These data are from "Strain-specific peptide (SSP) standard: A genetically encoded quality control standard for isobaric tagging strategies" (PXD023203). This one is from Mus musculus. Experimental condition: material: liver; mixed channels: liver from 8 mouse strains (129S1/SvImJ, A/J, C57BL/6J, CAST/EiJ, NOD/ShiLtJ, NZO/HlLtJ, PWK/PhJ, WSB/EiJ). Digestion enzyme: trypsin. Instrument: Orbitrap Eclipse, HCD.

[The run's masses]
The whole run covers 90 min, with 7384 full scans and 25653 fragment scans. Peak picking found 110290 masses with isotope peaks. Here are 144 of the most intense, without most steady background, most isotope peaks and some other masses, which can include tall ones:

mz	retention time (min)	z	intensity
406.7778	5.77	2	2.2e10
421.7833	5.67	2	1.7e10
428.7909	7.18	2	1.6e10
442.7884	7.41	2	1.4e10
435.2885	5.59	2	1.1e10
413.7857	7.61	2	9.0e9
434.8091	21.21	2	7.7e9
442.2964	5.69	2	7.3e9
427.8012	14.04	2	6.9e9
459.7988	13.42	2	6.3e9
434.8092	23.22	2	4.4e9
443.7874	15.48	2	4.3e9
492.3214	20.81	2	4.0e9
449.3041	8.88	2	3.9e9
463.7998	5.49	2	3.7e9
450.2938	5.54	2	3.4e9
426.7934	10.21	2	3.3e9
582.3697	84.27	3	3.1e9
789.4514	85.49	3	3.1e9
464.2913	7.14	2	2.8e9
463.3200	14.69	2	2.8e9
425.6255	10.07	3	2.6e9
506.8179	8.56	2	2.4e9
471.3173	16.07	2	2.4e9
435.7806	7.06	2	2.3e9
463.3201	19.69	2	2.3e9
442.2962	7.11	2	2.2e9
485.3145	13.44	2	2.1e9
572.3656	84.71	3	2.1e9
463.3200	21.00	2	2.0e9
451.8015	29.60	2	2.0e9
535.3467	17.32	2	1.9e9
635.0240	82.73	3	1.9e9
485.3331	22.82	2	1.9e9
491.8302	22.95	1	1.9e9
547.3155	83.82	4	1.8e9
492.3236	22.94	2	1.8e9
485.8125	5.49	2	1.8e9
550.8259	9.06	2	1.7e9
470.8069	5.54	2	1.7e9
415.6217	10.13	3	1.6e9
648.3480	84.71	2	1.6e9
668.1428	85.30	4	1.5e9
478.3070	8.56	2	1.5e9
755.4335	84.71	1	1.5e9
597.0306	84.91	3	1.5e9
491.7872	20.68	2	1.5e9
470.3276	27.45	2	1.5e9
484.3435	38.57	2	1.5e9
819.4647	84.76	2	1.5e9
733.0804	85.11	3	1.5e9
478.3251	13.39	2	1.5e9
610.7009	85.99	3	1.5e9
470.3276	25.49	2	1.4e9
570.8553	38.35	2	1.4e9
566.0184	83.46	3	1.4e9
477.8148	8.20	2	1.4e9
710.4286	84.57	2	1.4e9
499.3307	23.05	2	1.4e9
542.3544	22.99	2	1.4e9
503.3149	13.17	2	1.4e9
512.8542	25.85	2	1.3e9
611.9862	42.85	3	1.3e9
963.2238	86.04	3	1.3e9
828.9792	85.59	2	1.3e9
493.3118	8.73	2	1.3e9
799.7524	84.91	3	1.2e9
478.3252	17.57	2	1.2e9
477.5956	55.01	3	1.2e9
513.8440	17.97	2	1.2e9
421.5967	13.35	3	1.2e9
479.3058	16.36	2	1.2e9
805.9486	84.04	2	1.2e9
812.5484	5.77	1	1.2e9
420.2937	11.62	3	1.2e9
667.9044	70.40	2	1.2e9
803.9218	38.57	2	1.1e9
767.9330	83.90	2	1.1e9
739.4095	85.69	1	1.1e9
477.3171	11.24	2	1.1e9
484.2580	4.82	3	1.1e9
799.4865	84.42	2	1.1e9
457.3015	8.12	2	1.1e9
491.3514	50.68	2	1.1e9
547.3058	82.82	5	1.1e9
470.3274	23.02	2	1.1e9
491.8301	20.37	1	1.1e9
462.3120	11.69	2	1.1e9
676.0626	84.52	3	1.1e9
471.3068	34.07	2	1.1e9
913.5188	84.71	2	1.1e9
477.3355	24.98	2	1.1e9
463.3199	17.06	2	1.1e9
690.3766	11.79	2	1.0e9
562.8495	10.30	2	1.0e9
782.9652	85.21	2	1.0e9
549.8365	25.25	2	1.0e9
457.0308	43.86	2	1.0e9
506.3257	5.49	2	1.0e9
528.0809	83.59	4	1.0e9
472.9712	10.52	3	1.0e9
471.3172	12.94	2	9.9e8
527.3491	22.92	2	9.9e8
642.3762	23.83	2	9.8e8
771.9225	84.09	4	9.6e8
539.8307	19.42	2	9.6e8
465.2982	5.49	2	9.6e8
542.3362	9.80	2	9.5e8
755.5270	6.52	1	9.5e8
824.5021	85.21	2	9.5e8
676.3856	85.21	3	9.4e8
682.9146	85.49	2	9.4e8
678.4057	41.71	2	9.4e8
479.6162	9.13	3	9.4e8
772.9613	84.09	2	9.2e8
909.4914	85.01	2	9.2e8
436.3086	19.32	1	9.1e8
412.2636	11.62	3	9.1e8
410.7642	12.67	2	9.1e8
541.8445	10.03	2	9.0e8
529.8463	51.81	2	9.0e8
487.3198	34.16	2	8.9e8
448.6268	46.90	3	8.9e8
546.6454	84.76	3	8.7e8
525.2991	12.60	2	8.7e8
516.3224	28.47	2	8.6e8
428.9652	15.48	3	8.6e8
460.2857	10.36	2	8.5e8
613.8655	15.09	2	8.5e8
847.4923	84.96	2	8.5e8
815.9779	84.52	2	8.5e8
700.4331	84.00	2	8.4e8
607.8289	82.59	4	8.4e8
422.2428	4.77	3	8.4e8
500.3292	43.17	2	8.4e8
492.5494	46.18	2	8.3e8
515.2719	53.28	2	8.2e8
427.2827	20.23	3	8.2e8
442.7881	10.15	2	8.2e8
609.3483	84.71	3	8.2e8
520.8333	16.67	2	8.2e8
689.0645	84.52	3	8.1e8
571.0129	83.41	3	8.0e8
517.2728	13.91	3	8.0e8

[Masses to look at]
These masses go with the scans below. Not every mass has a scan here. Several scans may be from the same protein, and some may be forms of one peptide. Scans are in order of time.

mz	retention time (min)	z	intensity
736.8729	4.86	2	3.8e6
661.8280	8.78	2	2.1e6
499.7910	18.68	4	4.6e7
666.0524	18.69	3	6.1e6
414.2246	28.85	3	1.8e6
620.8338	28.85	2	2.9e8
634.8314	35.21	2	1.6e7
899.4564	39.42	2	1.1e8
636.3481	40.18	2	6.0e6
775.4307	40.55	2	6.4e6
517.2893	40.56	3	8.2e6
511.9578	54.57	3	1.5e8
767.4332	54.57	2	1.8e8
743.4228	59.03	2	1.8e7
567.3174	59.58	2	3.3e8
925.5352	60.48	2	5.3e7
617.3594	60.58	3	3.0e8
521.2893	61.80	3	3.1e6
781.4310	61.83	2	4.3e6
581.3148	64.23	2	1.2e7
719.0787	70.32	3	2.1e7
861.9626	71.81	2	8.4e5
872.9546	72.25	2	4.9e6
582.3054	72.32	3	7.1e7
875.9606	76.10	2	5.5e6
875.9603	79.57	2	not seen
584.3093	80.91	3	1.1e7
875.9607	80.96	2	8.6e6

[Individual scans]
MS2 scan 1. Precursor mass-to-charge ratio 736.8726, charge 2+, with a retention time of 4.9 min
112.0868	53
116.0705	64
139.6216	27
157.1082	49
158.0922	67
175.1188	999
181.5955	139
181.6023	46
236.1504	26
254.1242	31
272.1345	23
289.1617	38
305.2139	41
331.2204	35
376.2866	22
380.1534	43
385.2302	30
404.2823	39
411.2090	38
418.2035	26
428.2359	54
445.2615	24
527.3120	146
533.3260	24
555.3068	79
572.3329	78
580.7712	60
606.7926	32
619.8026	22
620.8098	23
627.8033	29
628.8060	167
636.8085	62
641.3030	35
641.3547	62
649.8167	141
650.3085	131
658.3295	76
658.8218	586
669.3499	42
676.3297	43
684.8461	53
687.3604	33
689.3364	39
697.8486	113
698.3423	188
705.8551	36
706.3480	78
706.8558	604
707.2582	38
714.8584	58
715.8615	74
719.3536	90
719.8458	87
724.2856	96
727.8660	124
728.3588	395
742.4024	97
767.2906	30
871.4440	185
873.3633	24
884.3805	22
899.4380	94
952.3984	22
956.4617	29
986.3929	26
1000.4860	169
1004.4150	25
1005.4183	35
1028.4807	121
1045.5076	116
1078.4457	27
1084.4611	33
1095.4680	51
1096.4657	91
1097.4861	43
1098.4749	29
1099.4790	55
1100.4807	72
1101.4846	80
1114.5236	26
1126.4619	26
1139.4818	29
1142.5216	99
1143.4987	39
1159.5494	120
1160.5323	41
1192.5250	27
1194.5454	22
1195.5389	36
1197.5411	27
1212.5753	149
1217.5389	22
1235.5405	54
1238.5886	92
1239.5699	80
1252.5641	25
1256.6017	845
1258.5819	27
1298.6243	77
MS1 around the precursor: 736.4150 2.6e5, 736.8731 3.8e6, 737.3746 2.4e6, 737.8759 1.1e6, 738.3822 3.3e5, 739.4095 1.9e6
Peptide: (+304.21)-VENTEENRR plus a sodium ion in place of a proton (+21.982 Da), site not determined
ID confidence: 0.90
Fragment assignments:
175.1188  y1
728.3588  prec-NH3^2
871.4440  a5
1000.4860  a6
527.3120  a2
649.8167  b8^2
727.8660  prec-H2O^2
1028.4807  b6
1142.5216  b7
899.4380  b5
555.3068  b2
1298.6243  b8
158.0922  y1-NH3
641.3547  a3
428.2359  y3-NH3
112.0868  imm(R-NH3)
157.1082  y1-H2O
669.3499  b3
305.2139  tag ion
404.2823  b1
641.3030  b8-NH3^2
331.2204  y2
1114.5236  a7
445.2615  y3
376.2866  a1

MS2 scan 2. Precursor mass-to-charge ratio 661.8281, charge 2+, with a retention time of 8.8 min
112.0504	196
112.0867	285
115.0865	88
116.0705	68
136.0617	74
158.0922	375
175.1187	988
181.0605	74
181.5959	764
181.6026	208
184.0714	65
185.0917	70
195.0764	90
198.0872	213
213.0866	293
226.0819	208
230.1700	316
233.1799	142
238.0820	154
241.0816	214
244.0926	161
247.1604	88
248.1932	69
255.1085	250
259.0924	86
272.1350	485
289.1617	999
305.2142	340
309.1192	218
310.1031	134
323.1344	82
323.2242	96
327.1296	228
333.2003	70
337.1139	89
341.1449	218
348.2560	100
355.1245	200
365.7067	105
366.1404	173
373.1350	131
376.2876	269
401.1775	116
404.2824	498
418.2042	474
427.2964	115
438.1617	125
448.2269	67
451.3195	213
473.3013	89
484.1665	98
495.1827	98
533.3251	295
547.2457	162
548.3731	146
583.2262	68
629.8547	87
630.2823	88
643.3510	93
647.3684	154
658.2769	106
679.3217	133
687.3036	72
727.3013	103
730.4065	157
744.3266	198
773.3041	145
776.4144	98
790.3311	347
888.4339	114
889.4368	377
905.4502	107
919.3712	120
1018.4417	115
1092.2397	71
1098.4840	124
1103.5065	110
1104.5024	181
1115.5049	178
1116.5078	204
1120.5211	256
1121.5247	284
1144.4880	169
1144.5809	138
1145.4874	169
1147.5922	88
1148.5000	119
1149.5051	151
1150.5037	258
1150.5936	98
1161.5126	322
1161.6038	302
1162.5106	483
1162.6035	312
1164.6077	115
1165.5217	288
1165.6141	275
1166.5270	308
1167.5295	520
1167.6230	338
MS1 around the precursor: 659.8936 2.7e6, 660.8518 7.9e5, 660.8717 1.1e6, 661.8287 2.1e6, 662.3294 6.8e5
Peptide: (+304.21)-VENT(+27.99)EENR
ID confidence: 0.90
Fragment assignments:
289.1617  y2
175.1187  y1
404.2824  b1
272.1350  y2-NH3
418.2042  y3
158.0922  y1-NH3
790.3311  y6
305.2142  tag ion
533.3251  b2
112.0867  imm(R-NH3)
376.2876  a1
355.1245  internal ENT(+27.99)-H2O
547.2457  y4
647.3684  b3
773.3041  y6-NH3
373.1350  internal ENT(+27.99)
919.3712  y7
401.1775  y3-NH3
888.4339  b5-NH3
905.4502  b5
658.2769  y5-H2O
776.4144  b4

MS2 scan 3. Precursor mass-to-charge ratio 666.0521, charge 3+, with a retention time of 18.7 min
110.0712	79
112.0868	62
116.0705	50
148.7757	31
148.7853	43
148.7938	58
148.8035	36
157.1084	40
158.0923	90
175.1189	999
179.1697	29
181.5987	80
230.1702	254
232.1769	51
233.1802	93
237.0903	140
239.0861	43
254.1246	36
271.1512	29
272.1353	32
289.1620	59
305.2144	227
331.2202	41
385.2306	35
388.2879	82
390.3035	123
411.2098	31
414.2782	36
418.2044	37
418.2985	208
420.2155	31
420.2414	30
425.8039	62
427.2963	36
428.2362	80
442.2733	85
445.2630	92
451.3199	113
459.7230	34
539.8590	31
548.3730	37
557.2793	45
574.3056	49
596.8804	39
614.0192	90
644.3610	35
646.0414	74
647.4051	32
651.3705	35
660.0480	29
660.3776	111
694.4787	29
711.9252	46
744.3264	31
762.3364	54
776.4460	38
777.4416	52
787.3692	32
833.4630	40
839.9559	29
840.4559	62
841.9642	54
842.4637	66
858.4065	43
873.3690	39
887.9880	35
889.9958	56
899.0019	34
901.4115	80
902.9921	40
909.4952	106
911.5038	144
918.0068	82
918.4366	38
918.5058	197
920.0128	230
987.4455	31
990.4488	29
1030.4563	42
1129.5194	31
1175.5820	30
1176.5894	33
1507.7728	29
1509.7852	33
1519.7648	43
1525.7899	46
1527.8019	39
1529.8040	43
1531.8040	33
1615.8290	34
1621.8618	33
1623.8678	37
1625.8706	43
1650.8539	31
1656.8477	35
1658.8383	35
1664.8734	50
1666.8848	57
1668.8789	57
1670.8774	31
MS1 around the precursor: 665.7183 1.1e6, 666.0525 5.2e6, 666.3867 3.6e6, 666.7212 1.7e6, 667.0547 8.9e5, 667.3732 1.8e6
Compared with scan 1, this peptide measures about 523.40 Da heavier. The peaks in common include scan 1's y1, y2 and y3.
Peptide: (+304.21)-IK(+304.21)VENTEENRR
ID confidence: 0.99
Fragment assignments:
175.1189  y1
305.2144  tag ion
418.2985  b1
390.3035  a1
660.3776  prec-NH3^3
445.2630  y3
158.0923  y1-NH3
428.2362  y3-NH3
901.4115  y7-NH3
425.8039  b2^2
112.0868  imm(R-NH3)
574.3056  y4
711.9252  b7^2
557.2793  y4-NH3
1030.4563  y8-NH3
331.2202  y2
157.1084  y1-H2O
833.4630  b9^2
596.8804  b5^2
776.4460  b8^2
918.4366  y7
459.7230  y7^2
787.3692  y6-NH3
647.4051  b6^2
539.8590  b4^2
1129.5194  y9-NH3
660.0480  prec-H2O^3

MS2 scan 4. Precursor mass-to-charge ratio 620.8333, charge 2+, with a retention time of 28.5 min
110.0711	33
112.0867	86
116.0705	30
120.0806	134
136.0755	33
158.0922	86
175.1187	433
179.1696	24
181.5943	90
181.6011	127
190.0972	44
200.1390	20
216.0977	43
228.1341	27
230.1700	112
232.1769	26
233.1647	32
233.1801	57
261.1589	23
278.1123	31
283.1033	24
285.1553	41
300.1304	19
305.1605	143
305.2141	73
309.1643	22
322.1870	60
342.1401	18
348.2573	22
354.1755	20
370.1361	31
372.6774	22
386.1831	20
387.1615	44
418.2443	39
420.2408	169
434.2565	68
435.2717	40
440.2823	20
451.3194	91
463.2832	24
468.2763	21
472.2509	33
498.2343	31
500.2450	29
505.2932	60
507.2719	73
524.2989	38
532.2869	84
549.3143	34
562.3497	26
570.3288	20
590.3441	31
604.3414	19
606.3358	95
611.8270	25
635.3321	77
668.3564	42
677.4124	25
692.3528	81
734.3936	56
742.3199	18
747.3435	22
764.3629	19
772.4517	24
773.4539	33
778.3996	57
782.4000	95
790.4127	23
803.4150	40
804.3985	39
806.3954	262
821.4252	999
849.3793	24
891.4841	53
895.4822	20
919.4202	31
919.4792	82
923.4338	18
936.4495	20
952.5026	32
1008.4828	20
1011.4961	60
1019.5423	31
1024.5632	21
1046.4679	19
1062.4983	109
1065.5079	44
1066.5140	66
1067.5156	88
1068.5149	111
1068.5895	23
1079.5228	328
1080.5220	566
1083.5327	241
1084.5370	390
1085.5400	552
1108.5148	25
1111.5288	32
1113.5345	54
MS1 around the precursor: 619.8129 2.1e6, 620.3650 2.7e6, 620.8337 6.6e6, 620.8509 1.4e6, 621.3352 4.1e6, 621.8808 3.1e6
Peptide: (+304.21)-DSQGNLFR
ID confidence: 0.99
Fragment assignments:
821.4252  y7
175.1187  y1
806.3954  b5
420.2408  b1
305.1605  y2-NH3
120.0806  imm(F)
606.3358  y5
158.0922  y1-NH3
112.0867  imm(R-NH3)
532.2869  y4-NH3
919.4792  b6
692.3528  b4
635.3321  b3
305.2141  tag ion
507.2719  b2
322.1870  y2
778.3996  a5
734.3936  y6
891.4841  a6
387.1615  internal SQGN
285.1553  internal GNL
803.4150  y7-H2O
435.2717  y3
804.3985  y7-NH3
418.2443  y3-NH3
549.3143  y4
611.8270  prec-H2O^2
300.1304  internal QGN

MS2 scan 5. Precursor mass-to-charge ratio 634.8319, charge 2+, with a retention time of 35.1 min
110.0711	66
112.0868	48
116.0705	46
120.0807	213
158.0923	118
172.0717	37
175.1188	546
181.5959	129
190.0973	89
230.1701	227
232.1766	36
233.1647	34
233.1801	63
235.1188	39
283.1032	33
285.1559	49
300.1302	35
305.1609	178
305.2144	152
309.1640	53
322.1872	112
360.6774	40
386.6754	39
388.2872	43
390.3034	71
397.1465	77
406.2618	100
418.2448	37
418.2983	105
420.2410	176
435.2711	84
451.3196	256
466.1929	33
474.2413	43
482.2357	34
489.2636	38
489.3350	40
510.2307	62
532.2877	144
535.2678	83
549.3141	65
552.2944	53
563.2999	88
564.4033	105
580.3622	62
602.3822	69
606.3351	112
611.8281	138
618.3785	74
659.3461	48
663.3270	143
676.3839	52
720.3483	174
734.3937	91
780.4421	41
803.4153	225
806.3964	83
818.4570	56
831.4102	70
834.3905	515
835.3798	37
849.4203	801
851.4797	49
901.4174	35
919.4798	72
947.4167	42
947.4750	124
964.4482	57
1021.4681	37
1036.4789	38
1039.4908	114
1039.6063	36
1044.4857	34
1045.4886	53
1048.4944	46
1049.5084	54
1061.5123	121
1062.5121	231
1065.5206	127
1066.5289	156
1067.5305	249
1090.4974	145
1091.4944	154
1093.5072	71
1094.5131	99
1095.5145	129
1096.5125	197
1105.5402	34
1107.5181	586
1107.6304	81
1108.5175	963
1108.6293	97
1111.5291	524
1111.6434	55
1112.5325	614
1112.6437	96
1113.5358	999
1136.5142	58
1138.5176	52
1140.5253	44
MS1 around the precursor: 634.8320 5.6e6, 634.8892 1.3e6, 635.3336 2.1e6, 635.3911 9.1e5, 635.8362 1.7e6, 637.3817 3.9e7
Relative to scan 4, this peptide measures about 28.00 Da heavier. Recurring here: scan 4's b1, y1, y2, y3, y4, y5 and y6. Moved by the same mass: that scan's b2 to 535.2678, b3 to 663.3270, b4 to 720.3483, b5 to 834.3905, b6 to 947.4750.
Peptide: (+304.21)-DS(+27.99)QGNLFR
ID confidence: 0.90
Fragment assignments:
849.4203  y7
175.1188  y1
834.3905  b5
120.0807  imm(F)
305.1609  y2-NH3
420.2410  b1
720.3483  b4
305.2144  tag ion
532.2877  y4-NH3
663.3270  b3
947.4750  b6
158.0923  y1-NH3
606.3351  y5
322.1872  y2
734.3937  y6
435.2711  y3
535.2678  b2
806.3964  a5
919.4798  a6
831.4102  y7-H2O
549.3141  y4
285.1559  internal GNL
112.0868  imm(R-NH3)
418.2448  y3-NH3
300.1302  internal QGN

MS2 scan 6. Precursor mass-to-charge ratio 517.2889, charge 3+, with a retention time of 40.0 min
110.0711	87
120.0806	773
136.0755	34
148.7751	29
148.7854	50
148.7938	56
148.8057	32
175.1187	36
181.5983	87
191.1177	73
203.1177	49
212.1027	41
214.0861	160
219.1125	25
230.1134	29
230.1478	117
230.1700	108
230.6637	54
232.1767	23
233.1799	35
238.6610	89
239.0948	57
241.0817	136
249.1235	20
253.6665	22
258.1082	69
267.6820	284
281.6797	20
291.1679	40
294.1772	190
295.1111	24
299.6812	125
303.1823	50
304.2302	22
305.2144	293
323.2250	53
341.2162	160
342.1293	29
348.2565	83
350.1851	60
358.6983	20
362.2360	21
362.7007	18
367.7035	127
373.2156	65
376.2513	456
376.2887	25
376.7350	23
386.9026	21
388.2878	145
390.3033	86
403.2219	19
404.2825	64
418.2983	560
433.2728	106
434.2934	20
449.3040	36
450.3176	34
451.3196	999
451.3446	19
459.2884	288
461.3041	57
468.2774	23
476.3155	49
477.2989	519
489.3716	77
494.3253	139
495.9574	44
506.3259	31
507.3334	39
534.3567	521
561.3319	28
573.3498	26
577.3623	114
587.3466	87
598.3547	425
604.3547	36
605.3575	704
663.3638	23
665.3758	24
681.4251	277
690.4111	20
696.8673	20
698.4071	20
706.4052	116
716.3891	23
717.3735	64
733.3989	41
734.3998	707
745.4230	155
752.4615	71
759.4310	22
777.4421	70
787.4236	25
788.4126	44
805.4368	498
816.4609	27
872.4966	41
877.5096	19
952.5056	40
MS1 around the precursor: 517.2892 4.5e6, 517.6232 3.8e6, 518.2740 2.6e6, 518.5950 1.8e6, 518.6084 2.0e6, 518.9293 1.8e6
Peptide: (+304.21)-ATQEAFM(+15.99)K(+304.21)
ID confidence: 0.99
Fragment assignments:
451.3196  y1
120.0806  imm(F)
734.3998  b4
605.3575  b3
534.3567  y2-CH4SO
477.2989  b2
805.4368  b5
376.2513  b1
598.3547  y2
305.2144  tag ion
459.2884  b2-H2O
267.6820  y2-CH4SO^2
681.4251  y3-CH4SO
341.2162  y3-CH4SO^2
745.4230  y3
299.6812  y2^2
706.4052  a4
577.3623  a3
587.3466  b3-H2O
348.2565  a1
191.1177  internal AF-CO
752.4615  y4-CH4SO
777.4421  a5
258.1082  internal QE
373.2156  y3^2
717.3735  b4-NH3
788.4126  b5-NH3
495.9574  prec-CH4SO^3
212.1027  internal TQ-H2O
952.5056  b6
291.1679  y2-NH3^2
449.3040  a2
230.1134  internal TQ
816.4609  y4
787.4236  b5-H2O
219.1125  internal AF
295.1111  internal FM(+15.99)
716.3891  b4-H2O
434.2934  y1-NH3

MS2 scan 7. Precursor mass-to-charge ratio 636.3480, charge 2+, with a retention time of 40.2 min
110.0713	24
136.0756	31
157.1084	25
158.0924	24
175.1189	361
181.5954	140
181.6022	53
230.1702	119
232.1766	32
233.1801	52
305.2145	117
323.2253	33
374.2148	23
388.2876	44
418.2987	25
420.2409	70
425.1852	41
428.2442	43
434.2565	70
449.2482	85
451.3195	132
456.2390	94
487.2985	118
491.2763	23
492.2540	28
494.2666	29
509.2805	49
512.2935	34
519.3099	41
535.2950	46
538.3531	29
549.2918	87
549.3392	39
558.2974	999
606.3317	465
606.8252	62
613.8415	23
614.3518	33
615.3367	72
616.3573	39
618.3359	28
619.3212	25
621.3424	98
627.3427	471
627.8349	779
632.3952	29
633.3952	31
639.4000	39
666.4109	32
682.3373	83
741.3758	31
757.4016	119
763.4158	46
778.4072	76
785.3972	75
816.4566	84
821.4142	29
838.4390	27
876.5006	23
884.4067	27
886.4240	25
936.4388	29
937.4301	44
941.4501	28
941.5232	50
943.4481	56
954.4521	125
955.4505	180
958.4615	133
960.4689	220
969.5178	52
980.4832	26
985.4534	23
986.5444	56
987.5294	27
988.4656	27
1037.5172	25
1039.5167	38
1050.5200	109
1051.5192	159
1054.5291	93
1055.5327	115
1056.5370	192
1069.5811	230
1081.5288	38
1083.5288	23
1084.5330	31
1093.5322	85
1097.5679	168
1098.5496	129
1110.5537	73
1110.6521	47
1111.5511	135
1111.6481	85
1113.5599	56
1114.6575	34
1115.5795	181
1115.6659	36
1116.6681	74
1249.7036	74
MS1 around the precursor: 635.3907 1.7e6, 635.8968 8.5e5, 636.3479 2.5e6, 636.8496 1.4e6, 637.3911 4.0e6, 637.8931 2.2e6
Peptide: (+304.21)-ELSEIAQR and a sodium ion in place of a proton (+21.982 Da), position not fixed by the fragments
ID confidence: 0.45
Fragment assignments:
627.8349  prec-NH3^2
627.3427  prec-H2O^2
175.1189  y1
1069.5811  a7
1097.5679  b7
757.4016  a4
487.2985  y4
305.2145  tag ion
456.2390  b1
816.4566  y7
785.3972  b4
969.5178  b6
941.5232  a6
428.2442  a1
157.1084  y1-H2O
158.0924  y1-NH3
374.2148  y3

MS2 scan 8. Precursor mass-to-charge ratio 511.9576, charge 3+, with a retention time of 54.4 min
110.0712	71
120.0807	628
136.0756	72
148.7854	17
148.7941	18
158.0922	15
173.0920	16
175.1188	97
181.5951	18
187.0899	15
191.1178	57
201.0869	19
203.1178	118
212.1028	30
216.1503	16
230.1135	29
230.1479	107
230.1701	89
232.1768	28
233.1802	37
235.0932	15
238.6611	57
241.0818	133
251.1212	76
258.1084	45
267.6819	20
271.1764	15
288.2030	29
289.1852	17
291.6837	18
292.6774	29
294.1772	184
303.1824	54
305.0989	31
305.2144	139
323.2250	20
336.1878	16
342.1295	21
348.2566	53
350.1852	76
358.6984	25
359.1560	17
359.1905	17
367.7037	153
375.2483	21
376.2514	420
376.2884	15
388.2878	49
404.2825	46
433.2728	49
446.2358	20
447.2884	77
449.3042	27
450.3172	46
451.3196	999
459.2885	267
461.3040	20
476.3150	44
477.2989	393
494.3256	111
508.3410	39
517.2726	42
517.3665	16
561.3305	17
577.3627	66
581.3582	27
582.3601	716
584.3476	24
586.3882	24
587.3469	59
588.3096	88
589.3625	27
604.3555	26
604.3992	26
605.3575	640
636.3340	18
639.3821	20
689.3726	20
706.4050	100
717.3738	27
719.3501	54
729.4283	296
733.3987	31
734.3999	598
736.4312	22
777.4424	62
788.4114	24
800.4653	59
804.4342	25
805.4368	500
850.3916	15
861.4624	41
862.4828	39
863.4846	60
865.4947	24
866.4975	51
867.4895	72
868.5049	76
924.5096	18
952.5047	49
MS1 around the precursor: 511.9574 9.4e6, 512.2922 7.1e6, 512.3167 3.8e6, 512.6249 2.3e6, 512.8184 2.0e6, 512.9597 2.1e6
Relative to scan 6, the neutral mass is about 15.99 Da lighter. The peaks in common include scan 6's b1, b2, b3, b4, b5, b6 and y1. Shifted by that mass, divided by the ion's charge: scan 6's y2 to 582.3601, y2^2 to 291.6837, y3 to 729.4283, y4 to 800.4653.
Peptide: (+304.21)-ATQEAFMK(+304.21)
ID confidence: 0.99
Fragment assignments:
451.3196  y1
582.3601  y2
605.3575  b3
120.0807  imm(F)
734.3999  b4
805.4368  b5
376.2514  b1
477.2989  b2
729.4283  y3
459.2885  b2-H2O
305.2144  tag ion
706.4050  a4
577.3627  a3
777.4424  a5
800.4653  y4
587.3469  b3-H2O
348.2566  a1
952.5047  b6
258.1084  internal QE
212.1028  internal TQ-H2O
230.1135  internal TQ
449.3042  a2
717.3738  b4-NH3
788.4114  b5-NH3
201.0869  internal EA
924.5096  a6
291.6837  y2^2
359.1560  internal TQE
173.0920  internal EA-CO

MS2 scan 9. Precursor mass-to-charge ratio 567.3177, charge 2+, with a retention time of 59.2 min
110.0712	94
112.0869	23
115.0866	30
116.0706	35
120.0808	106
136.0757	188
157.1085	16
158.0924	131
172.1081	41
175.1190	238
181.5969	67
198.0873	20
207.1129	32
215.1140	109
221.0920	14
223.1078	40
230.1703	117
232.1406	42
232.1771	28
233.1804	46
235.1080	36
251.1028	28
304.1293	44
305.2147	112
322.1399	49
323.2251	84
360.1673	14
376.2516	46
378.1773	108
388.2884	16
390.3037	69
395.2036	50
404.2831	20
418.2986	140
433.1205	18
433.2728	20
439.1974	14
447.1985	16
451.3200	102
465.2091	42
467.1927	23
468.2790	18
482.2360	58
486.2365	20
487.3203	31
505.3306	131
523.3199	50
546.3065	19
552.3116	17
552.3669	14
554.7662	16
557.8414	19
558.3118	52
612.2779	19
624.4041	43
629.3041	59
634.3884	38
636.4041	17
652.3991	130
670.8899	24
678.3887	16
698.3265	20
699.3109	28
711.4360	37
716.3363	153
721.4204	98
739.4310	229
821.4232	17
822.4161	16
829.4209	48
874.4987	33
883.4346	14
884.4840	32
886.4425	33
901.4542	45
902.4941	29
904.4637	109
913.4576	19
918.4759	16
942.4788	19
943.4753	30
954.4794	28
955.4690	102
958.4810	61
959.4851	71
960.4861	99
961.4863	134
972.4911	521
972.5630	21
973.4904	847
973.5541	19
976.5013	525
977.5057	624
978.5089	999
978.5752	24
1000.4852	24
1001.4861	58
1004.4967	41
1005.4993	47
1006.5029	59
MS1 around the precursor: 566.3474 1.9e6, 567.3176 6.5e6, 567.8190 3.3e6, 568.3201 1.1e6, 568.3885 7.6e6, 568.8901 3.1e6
Peptide: (+304.21)-LSFSYGR
ID confidence: 0.99
Fragment assignments:
175.1190  y1
739.4310  b4
136.0757  imm(Y)
716.3363  y6
418.2986  b1
158.0924  y1-NH3
505.3306  b2
652.3991  b3
305.2147  tag ion
215.1140  y2-NH3
378.1773  y3-NH3
120.0808  imm(F)
721.4204  b4-H2O
390.3037  a1
629.3041  y5
482.2360  y4
558.3118  prec-H2O^2
395.2036  y3
322.1399  internal SFS
304.1293  internal SFS-H2O
624.4041  a3
465.2091  y4-NH3
232.1406  y2
634.3884  b3-H2O
711.4360  a4
874.4987  a5
884.4840  b5-H2O
487.3203  b2-H2O
902.4941  b5
699.3109  y6-NH3
112.0869  imm(R-NH3)
698.3265  y6-H2O
612.2779  y5-NH3
157.1085  y1-H2O

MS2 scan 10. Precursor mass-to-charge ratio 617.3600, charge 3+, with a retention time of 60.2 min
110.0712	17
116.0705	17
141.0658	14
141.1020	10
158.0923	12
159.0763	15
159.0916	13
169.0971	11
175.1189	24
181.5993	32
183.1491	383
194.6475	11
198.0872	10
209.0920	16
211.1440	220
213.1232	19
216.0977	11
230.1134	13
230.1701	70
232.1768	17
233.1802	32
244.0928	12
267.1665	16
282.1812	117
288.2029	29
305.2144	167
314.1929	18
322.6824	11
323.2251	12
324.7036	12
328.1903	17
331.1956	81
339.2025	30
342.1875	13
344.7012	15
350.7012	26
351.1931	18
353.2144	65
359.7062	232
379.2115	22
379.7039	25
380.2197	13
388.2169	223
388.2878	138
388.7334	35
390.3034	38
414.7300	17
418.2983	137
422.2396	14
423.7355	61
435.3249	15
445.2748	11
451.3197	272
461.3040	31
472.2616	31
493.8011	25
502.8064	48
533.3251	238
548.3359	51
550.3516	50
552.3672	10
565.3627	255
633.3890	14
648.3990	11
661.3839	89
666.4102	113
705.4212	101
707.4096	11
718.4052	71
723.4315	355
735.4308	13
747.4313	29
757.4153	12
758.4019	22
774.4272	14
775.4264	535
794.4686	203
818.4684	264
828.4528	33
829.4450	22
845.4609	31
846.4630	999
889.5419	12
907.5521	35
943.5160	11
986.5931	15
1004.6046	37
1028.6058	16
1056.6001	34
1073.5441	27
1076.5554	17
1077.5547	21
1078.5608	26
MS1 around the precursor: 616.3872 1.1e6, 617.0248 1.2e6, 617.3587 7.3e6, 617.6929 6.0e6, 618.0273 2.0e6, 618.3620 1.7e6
Peptide: (+304.21)-LDQGGAPLAGTNK(+304.21)
ID confidence: 0.99
Fragment assignments:
846.4630  b6
775.4264  b5
183.1491  internal PL-CO
723.4315  y4
451.3197  y1
818.4684  a6
565.3627  y2
533.3251  b2
211.1440  internal PL
794.4686  y5
305.2144  tag ion
418.2983  b1
282.1812  internal APL
666.4102  y3
705.4212  y4-H2O
661.3839  b3
718.4052  b4
353.2144  y4-H2O^2
548.3359  y2-NH3
502.8064  y7^2
390.3034  a1
1004.6046  y7
388.7334  y5-H2O^2
907.5521  y6
1056.6001  b8
828.4528  b6-H2O
339.2025  internal GAPL
747.4313  a5
493.8011  y7-H2O^2
829.4450  b6-NH3
758.4019  b5-NH3
1028.6058  a8
986.5931  y7-H2O
159.0763  internal GT
633.3890  a3
141.0658  internal GT-H2O
230.1134  internal AGT
757.4153  b5-H2O
324.7036  y3-H2O^2
889.5419  y6-H2O
244.0928  internal DQ
169.0971  internal AP
445.2748  y6-H2O^2
216.0977  internal TN
943.5160  b7
648.3990  y3-H2O
141.1020  internal AP-CO
198.0872  internal TN-H2O

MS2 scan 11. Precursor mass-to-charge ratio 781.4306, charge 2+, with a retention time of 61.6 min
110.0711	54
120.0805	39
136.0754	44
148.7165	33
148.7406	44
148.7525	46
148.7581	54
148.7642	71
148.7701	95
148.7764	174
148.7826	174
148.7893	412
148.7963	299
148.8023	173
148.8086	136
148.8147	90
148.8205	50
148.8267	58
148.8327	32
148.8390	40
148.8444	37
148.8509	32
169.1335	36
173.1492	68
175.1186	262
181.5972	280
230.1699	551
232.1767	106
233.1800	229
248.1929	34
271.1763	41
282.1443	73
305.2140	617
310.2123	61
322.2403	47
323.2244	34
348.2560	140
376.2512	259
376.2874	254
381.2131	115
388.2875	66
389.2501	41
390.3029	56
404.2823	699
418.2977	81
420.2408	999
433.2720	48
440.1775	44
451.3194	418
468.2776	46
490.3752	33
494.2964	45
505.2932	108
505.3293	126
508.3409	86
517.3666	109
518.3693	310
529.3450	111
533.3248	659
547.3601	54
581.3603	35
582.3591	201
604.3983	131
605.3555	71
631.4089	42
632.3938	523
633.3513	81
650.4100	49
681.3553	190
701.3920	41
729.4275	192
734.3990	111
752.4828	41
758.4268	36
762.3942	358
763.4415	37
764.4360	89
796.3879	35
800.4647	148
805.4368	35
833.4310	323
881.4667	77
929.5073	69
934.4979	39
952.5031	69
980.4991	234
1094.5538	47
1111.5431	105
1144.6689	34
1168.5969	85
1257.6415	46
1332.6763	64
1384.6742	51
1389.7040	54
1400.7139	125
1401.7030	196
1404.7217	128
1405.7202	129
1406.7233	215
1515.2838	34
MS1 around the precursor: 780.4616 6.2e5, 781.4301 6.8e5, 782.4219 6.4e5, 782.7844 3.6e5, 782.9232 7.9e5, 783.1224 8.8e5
Relative to scan 8, this peptide measures about 28.00 Da heavier. The peaks in common include scan 8's b1, y1, y2, y3 and y4. Moved by the same mass: that scan's b2 to 505.2932, b3 to 633.3513, b4 to 762.3942, b5 to 833.4310, b6 to 980.4991.
Peptide: (+304.21)-AT(+27.99)QEAFMK(+304.21)
ID confidence: 0.90
Fragment assignments:
305.2140  tag ion
451.3194  y1
762.3942  b4
833.4310  b5
376.2512  b1
980.4991  b6
582.3591  y2
729.4275  y3
800.4647  y4
348.2560  a1
734.3990  a4
505.2932  b2
1111.5431  b7
1168.5969  y7-H2O
633.3513  b3
605.3555  a3
929.5073  y5
952.5031  a6
120.0805  imm(F)
805.4368  a5

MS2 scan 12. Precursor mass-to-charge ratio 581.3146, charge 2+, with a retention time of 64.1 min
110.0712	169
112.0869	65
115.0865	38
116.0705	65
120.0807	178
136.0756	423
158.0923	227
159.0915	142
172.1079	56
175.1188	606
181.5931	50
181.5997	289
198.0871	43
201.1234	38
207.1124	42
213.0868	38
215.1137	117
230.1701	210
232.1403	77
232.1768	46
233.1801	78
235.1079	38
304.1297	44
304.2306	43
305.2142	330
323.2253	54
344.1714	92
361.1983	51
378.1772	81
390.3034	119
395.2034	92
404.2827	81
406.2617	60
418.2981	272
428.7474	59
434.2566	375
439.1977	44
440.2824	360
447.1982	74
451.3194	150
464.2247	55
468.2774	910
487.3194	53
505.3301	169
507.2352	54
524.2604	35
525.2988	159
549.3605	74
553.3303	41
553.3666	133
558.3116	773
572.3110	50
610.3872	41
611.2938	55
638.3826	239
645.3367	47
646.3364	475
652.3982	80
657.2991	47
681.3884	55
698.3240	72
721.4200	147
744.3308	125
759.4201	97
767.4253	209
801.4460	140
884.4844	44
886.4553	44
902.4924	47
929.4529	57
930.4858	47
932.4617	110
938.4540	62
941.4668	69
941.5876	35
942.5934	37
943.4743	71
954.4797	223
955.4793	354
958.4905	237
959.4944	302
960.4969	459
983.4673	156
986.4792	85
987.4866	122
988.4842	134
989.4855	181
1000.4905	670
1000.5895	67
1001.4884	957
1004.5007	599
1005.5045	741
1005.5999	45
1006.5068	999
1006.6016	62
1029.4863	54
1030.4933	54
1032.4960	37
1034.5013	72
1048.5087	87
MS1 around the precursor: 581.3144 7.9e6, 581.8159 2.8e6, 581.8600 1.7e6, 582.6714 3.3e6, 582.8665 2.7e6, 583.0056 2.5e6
Relative to scan 9, this peptide measures about 27.99 Da heavier. The peaks in common include scan 9's b1, b2, b3, y1, y2 and y3. Shifted by that mass: scan 9's b4 to 767.4253, b5 to 930.4858, y5 to 657.2991, y6 to 744.3308.
Peptide: (+304.21)-LSFS(+27.99)YGR
ID confidence: 0.90
Fragment assignments:
175.1188  y1
136.0756  imm(Y)
305.2142  tag ion
418.2981  b1
158.0923  y1-NH3
767.4253  b4
120.0807  imm(F)
505.3301  b2
744.3308  y6
390.3034  a1
215.1137  y2-NH3
395.2034  y3
378.1772  y3-NH3
652.3982  b3
232.1403  y2
112.0869  imm(R-NH3)
487.3194  b2-H2O
572.3110  prec-H2O^2
930.4858  b5
657.2991  y5
902.4924  a5

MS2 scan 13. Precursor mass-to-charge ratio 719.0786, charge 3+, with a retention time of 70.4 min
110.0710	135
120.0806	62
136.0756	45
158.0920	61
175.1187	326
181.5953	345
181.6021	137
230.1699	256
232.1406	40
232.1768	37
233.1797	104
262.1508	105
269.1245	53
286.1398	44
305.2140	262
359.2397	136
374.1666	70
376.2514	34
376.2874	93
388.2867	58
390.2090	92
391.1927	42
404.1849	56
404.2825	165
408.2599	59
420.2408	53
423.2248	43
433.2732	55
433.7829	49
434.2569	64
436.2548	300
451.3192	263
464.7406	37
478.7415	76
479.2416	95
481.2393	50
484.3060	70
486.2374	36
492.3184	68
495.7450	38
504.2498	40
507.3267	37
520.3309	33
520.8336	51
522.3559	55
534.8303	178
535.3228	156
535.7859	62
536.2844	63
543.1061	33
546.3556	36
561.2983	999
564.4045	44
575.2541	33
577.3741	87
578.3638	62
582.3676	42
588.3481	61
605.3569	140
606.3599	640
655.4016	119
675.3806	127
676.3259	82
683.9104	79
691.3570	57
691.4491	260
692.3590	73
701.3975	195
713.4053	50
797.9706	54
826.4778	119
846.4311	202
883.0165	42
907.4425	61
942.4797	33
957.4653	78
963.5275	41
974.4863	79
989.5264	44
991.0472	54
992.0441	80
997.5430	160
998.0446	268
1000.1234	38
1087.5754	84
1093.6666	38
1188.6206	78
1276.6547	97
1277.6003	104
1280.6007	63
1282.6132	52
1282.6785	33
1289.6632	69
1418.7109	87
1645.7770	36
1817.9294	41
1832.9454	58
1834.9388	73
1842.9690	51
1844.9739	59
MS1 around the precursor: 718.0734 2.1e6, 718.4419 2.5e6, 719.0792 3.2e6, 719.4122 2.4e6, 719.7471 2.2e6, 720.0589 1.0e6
Peptide: (+304.21)-K(+304.21)ETTIQGLDGLSER
ID confidence: 0.99
Fragment assignments:
561.2983  y5
175.1187  y1
305.2140  tag ion
846.4311  y8
534.8303  b4^2
826.4778  b10^2
655.4016  b6^2
1418.7109  y13
1087.5754  y10
676.3259  y6
974.4863  y9
683.9104  b7^2
1188.6206  y11
957.4653  y9-NH3
478.7415  y9-H2O^2
484.3060  b3^2
374.1666  y3-NH3
1289.6632  y12
158.0920  y1-NH3
797.9706  b9^2
713.4053  prec-NH3^3
433.7829  b2^2
286.1398  internal GLD
883.0165  b11^2
391.1927  y3
582.3676  b5-H2O^2

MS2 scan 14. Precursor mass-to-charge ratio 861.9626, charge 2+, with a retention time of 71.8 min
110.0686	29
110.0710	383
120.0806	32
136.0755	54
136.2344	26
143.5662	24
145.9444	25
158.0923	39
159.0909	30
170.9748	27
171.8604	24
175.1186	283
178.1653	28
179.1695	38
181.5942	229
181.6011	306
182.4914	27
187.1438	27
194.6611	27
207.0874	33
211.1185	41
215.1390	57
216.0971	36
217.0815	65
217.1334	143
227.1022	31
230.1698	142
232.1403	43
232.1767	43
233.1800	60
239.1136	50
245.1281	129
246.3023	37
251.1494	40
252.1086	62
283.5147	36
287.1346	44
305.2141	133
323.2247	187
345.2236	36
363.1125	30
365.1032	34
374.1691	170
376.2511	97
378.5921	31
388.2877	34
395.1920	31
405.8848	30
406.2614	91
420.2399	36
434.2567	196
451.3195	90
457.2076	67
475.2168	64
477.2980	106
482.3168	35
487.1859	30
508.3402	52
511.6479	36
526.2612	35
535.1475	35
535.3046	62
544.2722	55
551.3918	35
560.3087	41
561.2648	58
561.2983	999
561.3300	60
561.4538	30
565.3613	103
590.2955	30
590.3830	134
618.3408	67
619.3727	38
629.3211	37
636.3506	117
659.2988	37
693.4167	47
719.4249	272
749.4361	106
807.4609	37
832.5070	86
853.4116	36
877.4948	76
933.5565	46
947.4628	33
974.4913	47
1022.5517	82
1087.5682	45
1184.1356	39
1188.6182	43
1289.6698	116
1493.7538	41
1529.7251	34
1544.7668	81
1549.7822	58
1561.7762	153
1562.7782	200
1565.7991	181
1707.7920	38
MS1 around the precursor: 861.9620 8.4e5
Compared with scan 13, this peptide measures about 432.30 Da lighter. Shared peaks include scan 13's y1, y5, y9, y10, y11 and y12.
Peptide: (+304.21)-ETTIQGLDGLSER
ID confidence: 0.99
Fragment assignments:
561.2983  y5
175.1186  y1
434.2567  b1
374.1691  y3-NH3
305.2141  tag ion
636.3506  b3
1289.6698  y12
749.4361  b4
406.2614  a1
877.4948  b5
618.3408  b3-H2O
535.3046  b2
544.2722  y5-NH3
974.4913  y9
1087.5682  y10
287.1346  y2-NH3
1188.6182  y11
158.0923  y1-NH3
659.2988  y6-NH3

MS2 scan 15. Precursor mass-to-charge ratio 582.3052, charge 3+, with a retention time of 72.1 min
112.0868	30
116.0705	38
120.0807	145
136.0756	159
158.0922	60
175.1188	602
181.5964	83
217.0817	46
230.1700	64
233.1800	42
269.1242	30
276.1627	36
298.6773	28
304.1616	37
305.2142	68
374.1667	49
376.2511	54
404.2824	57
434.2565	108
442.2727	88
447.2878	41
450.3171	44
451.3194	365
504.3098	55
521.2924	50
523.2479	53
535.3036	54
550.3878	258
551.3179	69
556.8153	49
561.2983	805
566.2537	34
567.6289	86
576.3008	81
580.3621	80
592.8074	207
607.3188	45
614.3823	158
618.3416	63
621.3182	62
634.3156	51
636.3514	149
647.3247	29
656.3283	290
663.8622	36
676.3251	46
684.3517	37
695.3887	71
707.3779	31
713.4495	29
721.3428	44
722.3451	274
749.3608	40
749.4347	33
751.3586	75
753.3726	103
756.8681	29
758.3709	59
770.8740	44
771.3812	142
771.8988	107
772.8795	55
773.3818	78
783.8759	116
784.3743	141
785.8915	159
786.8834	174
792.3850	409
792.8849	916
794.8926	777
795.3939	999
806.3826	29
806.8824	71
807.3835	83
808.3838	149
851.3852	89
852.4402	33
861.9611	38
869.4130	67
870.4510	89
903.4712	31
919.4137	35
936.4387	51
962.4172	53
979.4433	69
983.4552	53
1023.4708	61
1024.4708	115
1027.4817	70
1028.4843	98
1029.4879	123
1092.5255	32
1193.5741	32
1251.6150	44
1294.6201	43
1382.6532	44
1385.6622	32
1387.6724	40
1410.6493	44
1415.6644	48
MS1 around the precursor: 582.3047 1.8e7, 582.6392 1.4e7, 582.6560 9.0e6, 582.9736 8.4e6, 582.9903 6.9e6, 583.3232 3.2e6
Compared with scan 14, this peptide measures about 21.98 Da heavier. Shared peaks include that scan's b1, b2, b3, b4, y1 and y5.
Peptide: (+304.21)-ETTIQGLDGLSER plus a sodium ion in place of a proton (+21.982 Da), site not determined
ID confidence: 0.90
Fragment assignments:
561.2983  y5
175.1188  y1
656.3283  y12^2
636.3514  b3
434.2565  b1
851.3852  y8-NH3
576.3008  prec-H2O^3
979.4433  y9-NH3
305.2142  tag ion
618.3416  b3-H2O
158.0922  y1-NH3
535.3036  b2
374.1667  y3-NH3
1294.6201  y12-NH3
304.1616  y2
749.4347  b4
1193.5741  y11-NH3
1092.5255  y10-NH3
112.0868  imm(R-NH3)
647.3247  y12-H2O^2

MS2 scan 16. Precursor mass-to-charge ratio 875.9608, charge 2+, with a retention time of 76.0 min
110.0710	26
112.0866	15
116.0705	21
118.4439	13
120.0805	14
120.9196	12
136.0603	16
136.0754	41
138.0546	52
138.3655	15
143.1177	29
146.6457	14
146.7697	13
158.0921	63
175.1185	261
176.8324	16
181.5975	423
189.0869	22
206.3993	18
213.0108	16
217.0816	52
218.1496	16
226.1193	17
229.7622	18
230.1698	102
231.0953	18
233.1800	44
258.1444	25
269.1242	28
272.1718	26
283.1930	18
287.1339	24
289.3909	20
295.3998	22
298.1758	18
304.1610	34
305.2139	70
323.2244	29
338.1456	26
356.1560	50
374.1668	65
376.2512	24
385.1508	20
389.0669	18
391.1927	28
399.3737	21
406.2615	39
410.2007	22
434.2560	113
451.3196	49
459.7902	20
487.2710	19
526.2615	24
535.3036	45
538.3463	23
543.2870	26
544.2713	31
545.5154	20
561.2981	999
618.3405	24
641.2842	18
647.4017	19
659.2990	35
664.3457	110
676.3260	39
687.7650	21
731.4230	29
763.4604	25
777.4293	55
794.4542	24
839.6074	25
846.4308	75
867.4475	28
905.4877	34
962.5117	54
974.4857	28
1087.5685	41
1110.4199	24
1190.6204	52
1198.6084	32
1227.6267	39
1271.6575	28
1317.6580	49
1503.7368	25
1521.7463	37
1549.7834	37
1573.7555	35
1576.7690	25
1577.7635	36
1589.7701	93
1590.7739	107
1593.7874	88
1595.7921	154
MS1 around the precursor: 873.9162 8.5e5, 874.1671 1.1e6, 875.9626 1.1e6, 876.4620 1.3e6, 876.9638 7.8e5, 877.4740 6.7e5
Relative to scan 14, the neutral mass is about 28.00 Da heavier. Recurring here: that scan's b1, b2, y1, y5, y9 and y10. Moved by the same mass: that scan's b3 to 664.3457, b4 to 777.4293, b5 to 905.4877, y12 to 1317.6580.
Peptide: (+304.21)-ETT(+27.99)IQGLDGLSER
ID confidence: 0.90
Fragment assignments:
561.2981  y5
175.1185  y1
434.2560  b1
664.3457  b3
846.4308  y8
305.2139  tag ion
374.1668  y3-NH3
158.0921  y1-NH3
777.4293  b4
962.5117  b6
217.0816  internal SE
1190.6204  b8
1317.6580  y12
535.3036  b2
1087.5685  y10
676.3260  y6
406.2615  a1
659.2990  y6-NH3
304.1610  y2
905.4877  b5
1198.6084  y11-H2O
544.2713  y5-NH3
974.4857  y9
391.1927  y3
867.4475  prec-NH3^2
543.2870  y5-H2O
258.1444  internal GLS
287.1339  y2-NH3
189.0869  internal SE-CO
231.0953  internal TT(+27.99)
112.0866  imm(R-NH3)

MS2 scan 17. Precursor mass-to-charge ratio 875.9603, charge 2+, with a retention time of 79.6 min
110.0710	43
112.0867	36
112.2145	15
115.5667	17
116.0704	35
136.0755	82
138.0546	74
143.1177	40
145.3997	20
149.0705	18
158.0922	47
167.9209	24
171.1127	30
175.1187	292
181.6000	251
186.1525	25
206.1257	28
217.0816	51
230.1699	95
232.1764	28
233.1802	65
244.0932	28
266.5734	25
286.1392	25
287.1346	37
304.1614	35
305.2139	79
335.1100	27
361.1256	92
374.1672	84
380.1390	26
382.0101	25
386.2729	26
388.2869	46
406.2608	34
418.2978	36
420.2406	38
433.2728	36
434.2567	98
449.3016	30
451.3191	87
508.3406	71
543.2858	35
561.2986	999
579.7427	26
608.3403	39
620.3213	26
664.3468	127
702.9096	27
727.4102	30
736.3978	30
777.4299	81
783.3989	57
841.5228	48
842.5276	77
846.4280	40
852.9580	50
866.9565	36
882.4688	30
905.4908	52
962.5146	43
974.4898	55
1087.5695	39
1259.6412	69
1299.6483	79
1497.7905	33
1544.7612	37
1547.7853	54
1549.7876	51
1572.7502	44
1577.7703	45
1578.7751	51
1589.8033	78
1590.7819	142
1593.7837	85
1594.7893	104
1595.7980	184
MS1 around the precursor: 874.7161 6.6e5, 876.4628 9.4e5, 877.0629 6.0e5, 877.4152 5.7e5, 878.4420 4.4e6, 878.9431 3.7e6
Peptide: (+304.21)-ET(+27.99)TIQGLDGLSER
ID confidence: 0.45
Next best: (+304.21)-ETT(+27.99)IQGLDGLSER [0.45]
Fragment assignments for the first candidate:
561.2986  y5
175.1187  y1
664.3468  b3
434.2567  b1
374.1672  y3-NH3
777.4299  b4
1299.6483  y12-H2O
305.2139  tag ion
974.4898  y9
905.4908  b5
217.0816  internal SE
158.0922  y1-NH3
962.5146  b6
846.4280  y8
143.1177  internal GL-CO
1087.5695  y10
287.1346  y2-NH3
866.9565  prec-H2O^2
112.0867  imm(R-NH3)
304.1614  y2
543.2858  y5-H2O
406.2608  a1
171.1127  internal GL
286.1392  internal GLD

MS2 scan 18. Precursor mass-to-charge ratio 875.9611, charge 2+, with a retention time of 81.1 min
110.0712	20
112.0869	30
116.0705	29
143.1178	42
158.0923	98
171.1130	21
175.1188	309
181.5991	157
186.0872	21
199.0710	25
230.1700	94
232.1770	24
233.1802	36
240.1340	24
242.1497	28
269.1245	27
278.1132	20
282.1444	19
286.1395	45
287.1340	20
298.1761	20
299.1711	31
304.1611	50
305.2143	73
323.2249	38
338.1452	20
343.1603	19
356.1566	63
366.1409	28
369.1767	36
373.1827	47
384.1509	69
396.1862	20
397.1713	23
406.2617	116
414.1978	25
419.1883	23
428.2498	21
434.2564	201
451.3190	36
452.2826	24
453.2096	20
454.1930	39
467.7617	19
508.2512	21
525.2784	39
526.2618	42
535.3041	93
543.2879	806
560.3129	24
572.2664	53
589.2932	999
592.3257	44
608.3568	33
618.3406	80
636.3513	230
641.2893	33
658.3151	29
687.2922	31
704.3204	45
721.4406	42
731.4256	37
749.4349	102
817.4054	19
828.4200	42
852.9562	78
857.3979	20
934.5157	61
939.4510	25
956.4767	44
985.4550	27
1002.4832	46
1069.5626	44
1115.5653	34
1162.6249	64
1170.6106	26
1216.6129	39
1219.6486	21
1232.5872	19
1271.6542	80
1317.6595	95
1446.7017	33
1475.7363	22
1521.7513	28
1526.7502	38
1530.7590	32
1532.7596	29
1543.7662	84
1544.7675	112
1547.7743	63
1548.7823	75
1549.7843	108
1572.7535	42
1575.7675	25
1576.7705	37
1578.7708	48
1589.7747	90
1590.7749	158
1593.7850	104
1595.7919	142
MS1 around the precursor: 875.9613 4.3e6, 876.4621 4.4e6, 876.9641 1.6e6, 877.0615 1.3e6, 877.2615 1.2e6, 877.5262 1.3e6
The same precursor as scan 16, but 5 min later. A modification may sit on another residue here, which would move the fragments between the two sites. Shared peaks include that scan's b1, b2, y1, y2 and y12.
Peptide: (+304.21)-ETTIQGLDGLS(+27.99)ER
ID confidence: 0.90
Fragment assignments:
589.2932  y5
175.1188  y1
636.3513  b3
434.2564  b1
406.2617  a1
749.4349  b4
158.0923  y1-NH3
1317.6595  y12
535.3041  b2
618.3406  b3-H2O
305.2143  tag ion
1162.6249  b8
934.5157  b6
572.2664  y5-NH3
304.1611  y2
1002.4832  y9
286.1395  internal GLD
704.3204  y6
721.4406  a4
143.1178  internal GL-CO
1216.6129  y11
731.4256  b4-H2O
1115.5653  y10
608.3568  a3
687.2922  y6-NH3
299.1711  internal IQG
112.0869  imm(R-NH3)
242.1497  internal IQ
985.4550  y9-NH3
414.1978  internal QGLD
419.1883  y3
186.0872  internal QG
171.1130  internal GL
1219.6486  b9
287.1340  y2-NH3
857.3979  y8-NH3
343.1603  internal GLDG
817.4054  y7

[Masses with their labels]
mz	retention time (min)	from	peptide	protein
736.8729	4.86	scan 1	(+304.21)-VENTEENRR + a sodium ion in place of a proton (+21.982 Da) (site open)	Aldob (or a close relative)
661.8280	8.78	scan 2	(+304.21)-VENT(+27.99)EENR	Aldob (or a close relative)
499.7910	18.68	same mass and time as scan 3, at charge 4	(+304.21)-IK(+304.21)VENTEENRR	Aldob
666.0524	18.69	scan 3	(+304.21)-IK(+304.21)VENTEENRR	Aldob
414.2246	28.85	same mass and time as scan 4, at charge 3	(+304.21)-DSQGNLFR	Aldob
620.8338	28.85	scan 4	(+304.21)-DSQGNLFR	Aldob
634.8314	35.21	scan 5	(+304.21)-DS(+27.99)QGNLFR	Aldob
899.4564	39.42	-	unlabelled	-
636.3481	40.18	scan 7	(+304.21)-ELSEIAQR, carrying a sodium ion in place of a proton (+21.982 Da) at an undetermined site (only a guess)	Aldob, if the peptide is right
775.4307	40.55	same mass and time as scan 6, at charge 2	(+304.21)-ATQEAFM(+15.99)K(+304.21)	Aldob
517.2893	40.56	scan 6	(+304.21)-ATQEAFM(+15.99)K(+304.21)	Aldob
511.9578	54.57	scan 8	(+304.21)-ATQEAFMK(+304.21)	Aldob
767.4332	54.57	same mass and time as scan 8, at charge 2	(+304.21)-ATQEAFMK(+304.21)	Aldob
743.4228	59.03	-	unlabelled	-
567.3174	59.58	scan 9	(+304.21)-LSFSYGR	Aldob
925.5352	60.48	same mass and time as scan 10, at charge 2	(+304.21)-LDQGGAPLAGTNK(+304.21)	Aldob
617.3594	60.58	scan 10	(+304.21)-LDQGGAPLAGTNK(+304.21)	Aldob
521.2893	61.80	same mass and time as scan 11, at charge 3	(+304.21)-AT(+27.99)QEAFMK(+304.21)	Aldob
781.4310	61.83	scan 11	(+304.21)-AT(+27.99)QEAFMK(+304.21)	Aldob
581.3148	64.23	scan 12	(+304.21)-LSFS(+27.99)YGR	Aldob
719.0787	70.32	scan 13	(+304.21)-K(+304.21)ETTIQGLDGLSER	Aldob
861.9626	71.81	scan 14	(+304.21)-ETTIQGLDGLSER	Aldob
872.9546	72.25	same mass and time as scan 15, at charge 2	(+304.21)-ETTIQGLDGLSER and a sodium ion in place of a proton (+21.982 Da), position not fixed by the fragments	Aldob
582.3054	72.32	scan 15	(+304.21)-ETTIQGLDGLSER, carrying a sodium ion in place of a proton (+21.982 Da) at an undetermined site	Aldob
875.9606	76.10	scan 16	(+304.21)-ETT(+27.99)IQGLDGLSER	Aldob
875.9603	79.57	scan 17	(+304.21)-ET(+27.99)TIQGLDGLSER (site uncertain)	Aldob
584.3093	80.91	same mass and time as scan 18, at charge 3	(+304.21)-ETTIQGLDGLS(+27.99)ER	Aldob
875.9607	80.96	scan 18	(+304.21)-ETTIQGLDGLS(+27.99)ER	Aldob

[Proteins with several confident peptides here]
- Scans 1, 2, 3, 4, 5, 6, 8, 9, 10, 11, 12, 13, 14, 15, 16, 17 and 18: 9 peptides of Fructose-bisphosphate aldolase B (Aldob, Q91Y97). These scans cover residues 47-57, 88-95, 109-134, 298-304 and 323-330 of its 364 residues. 2 of the peptides could also come from a close relative. Scan 7 may belong here too.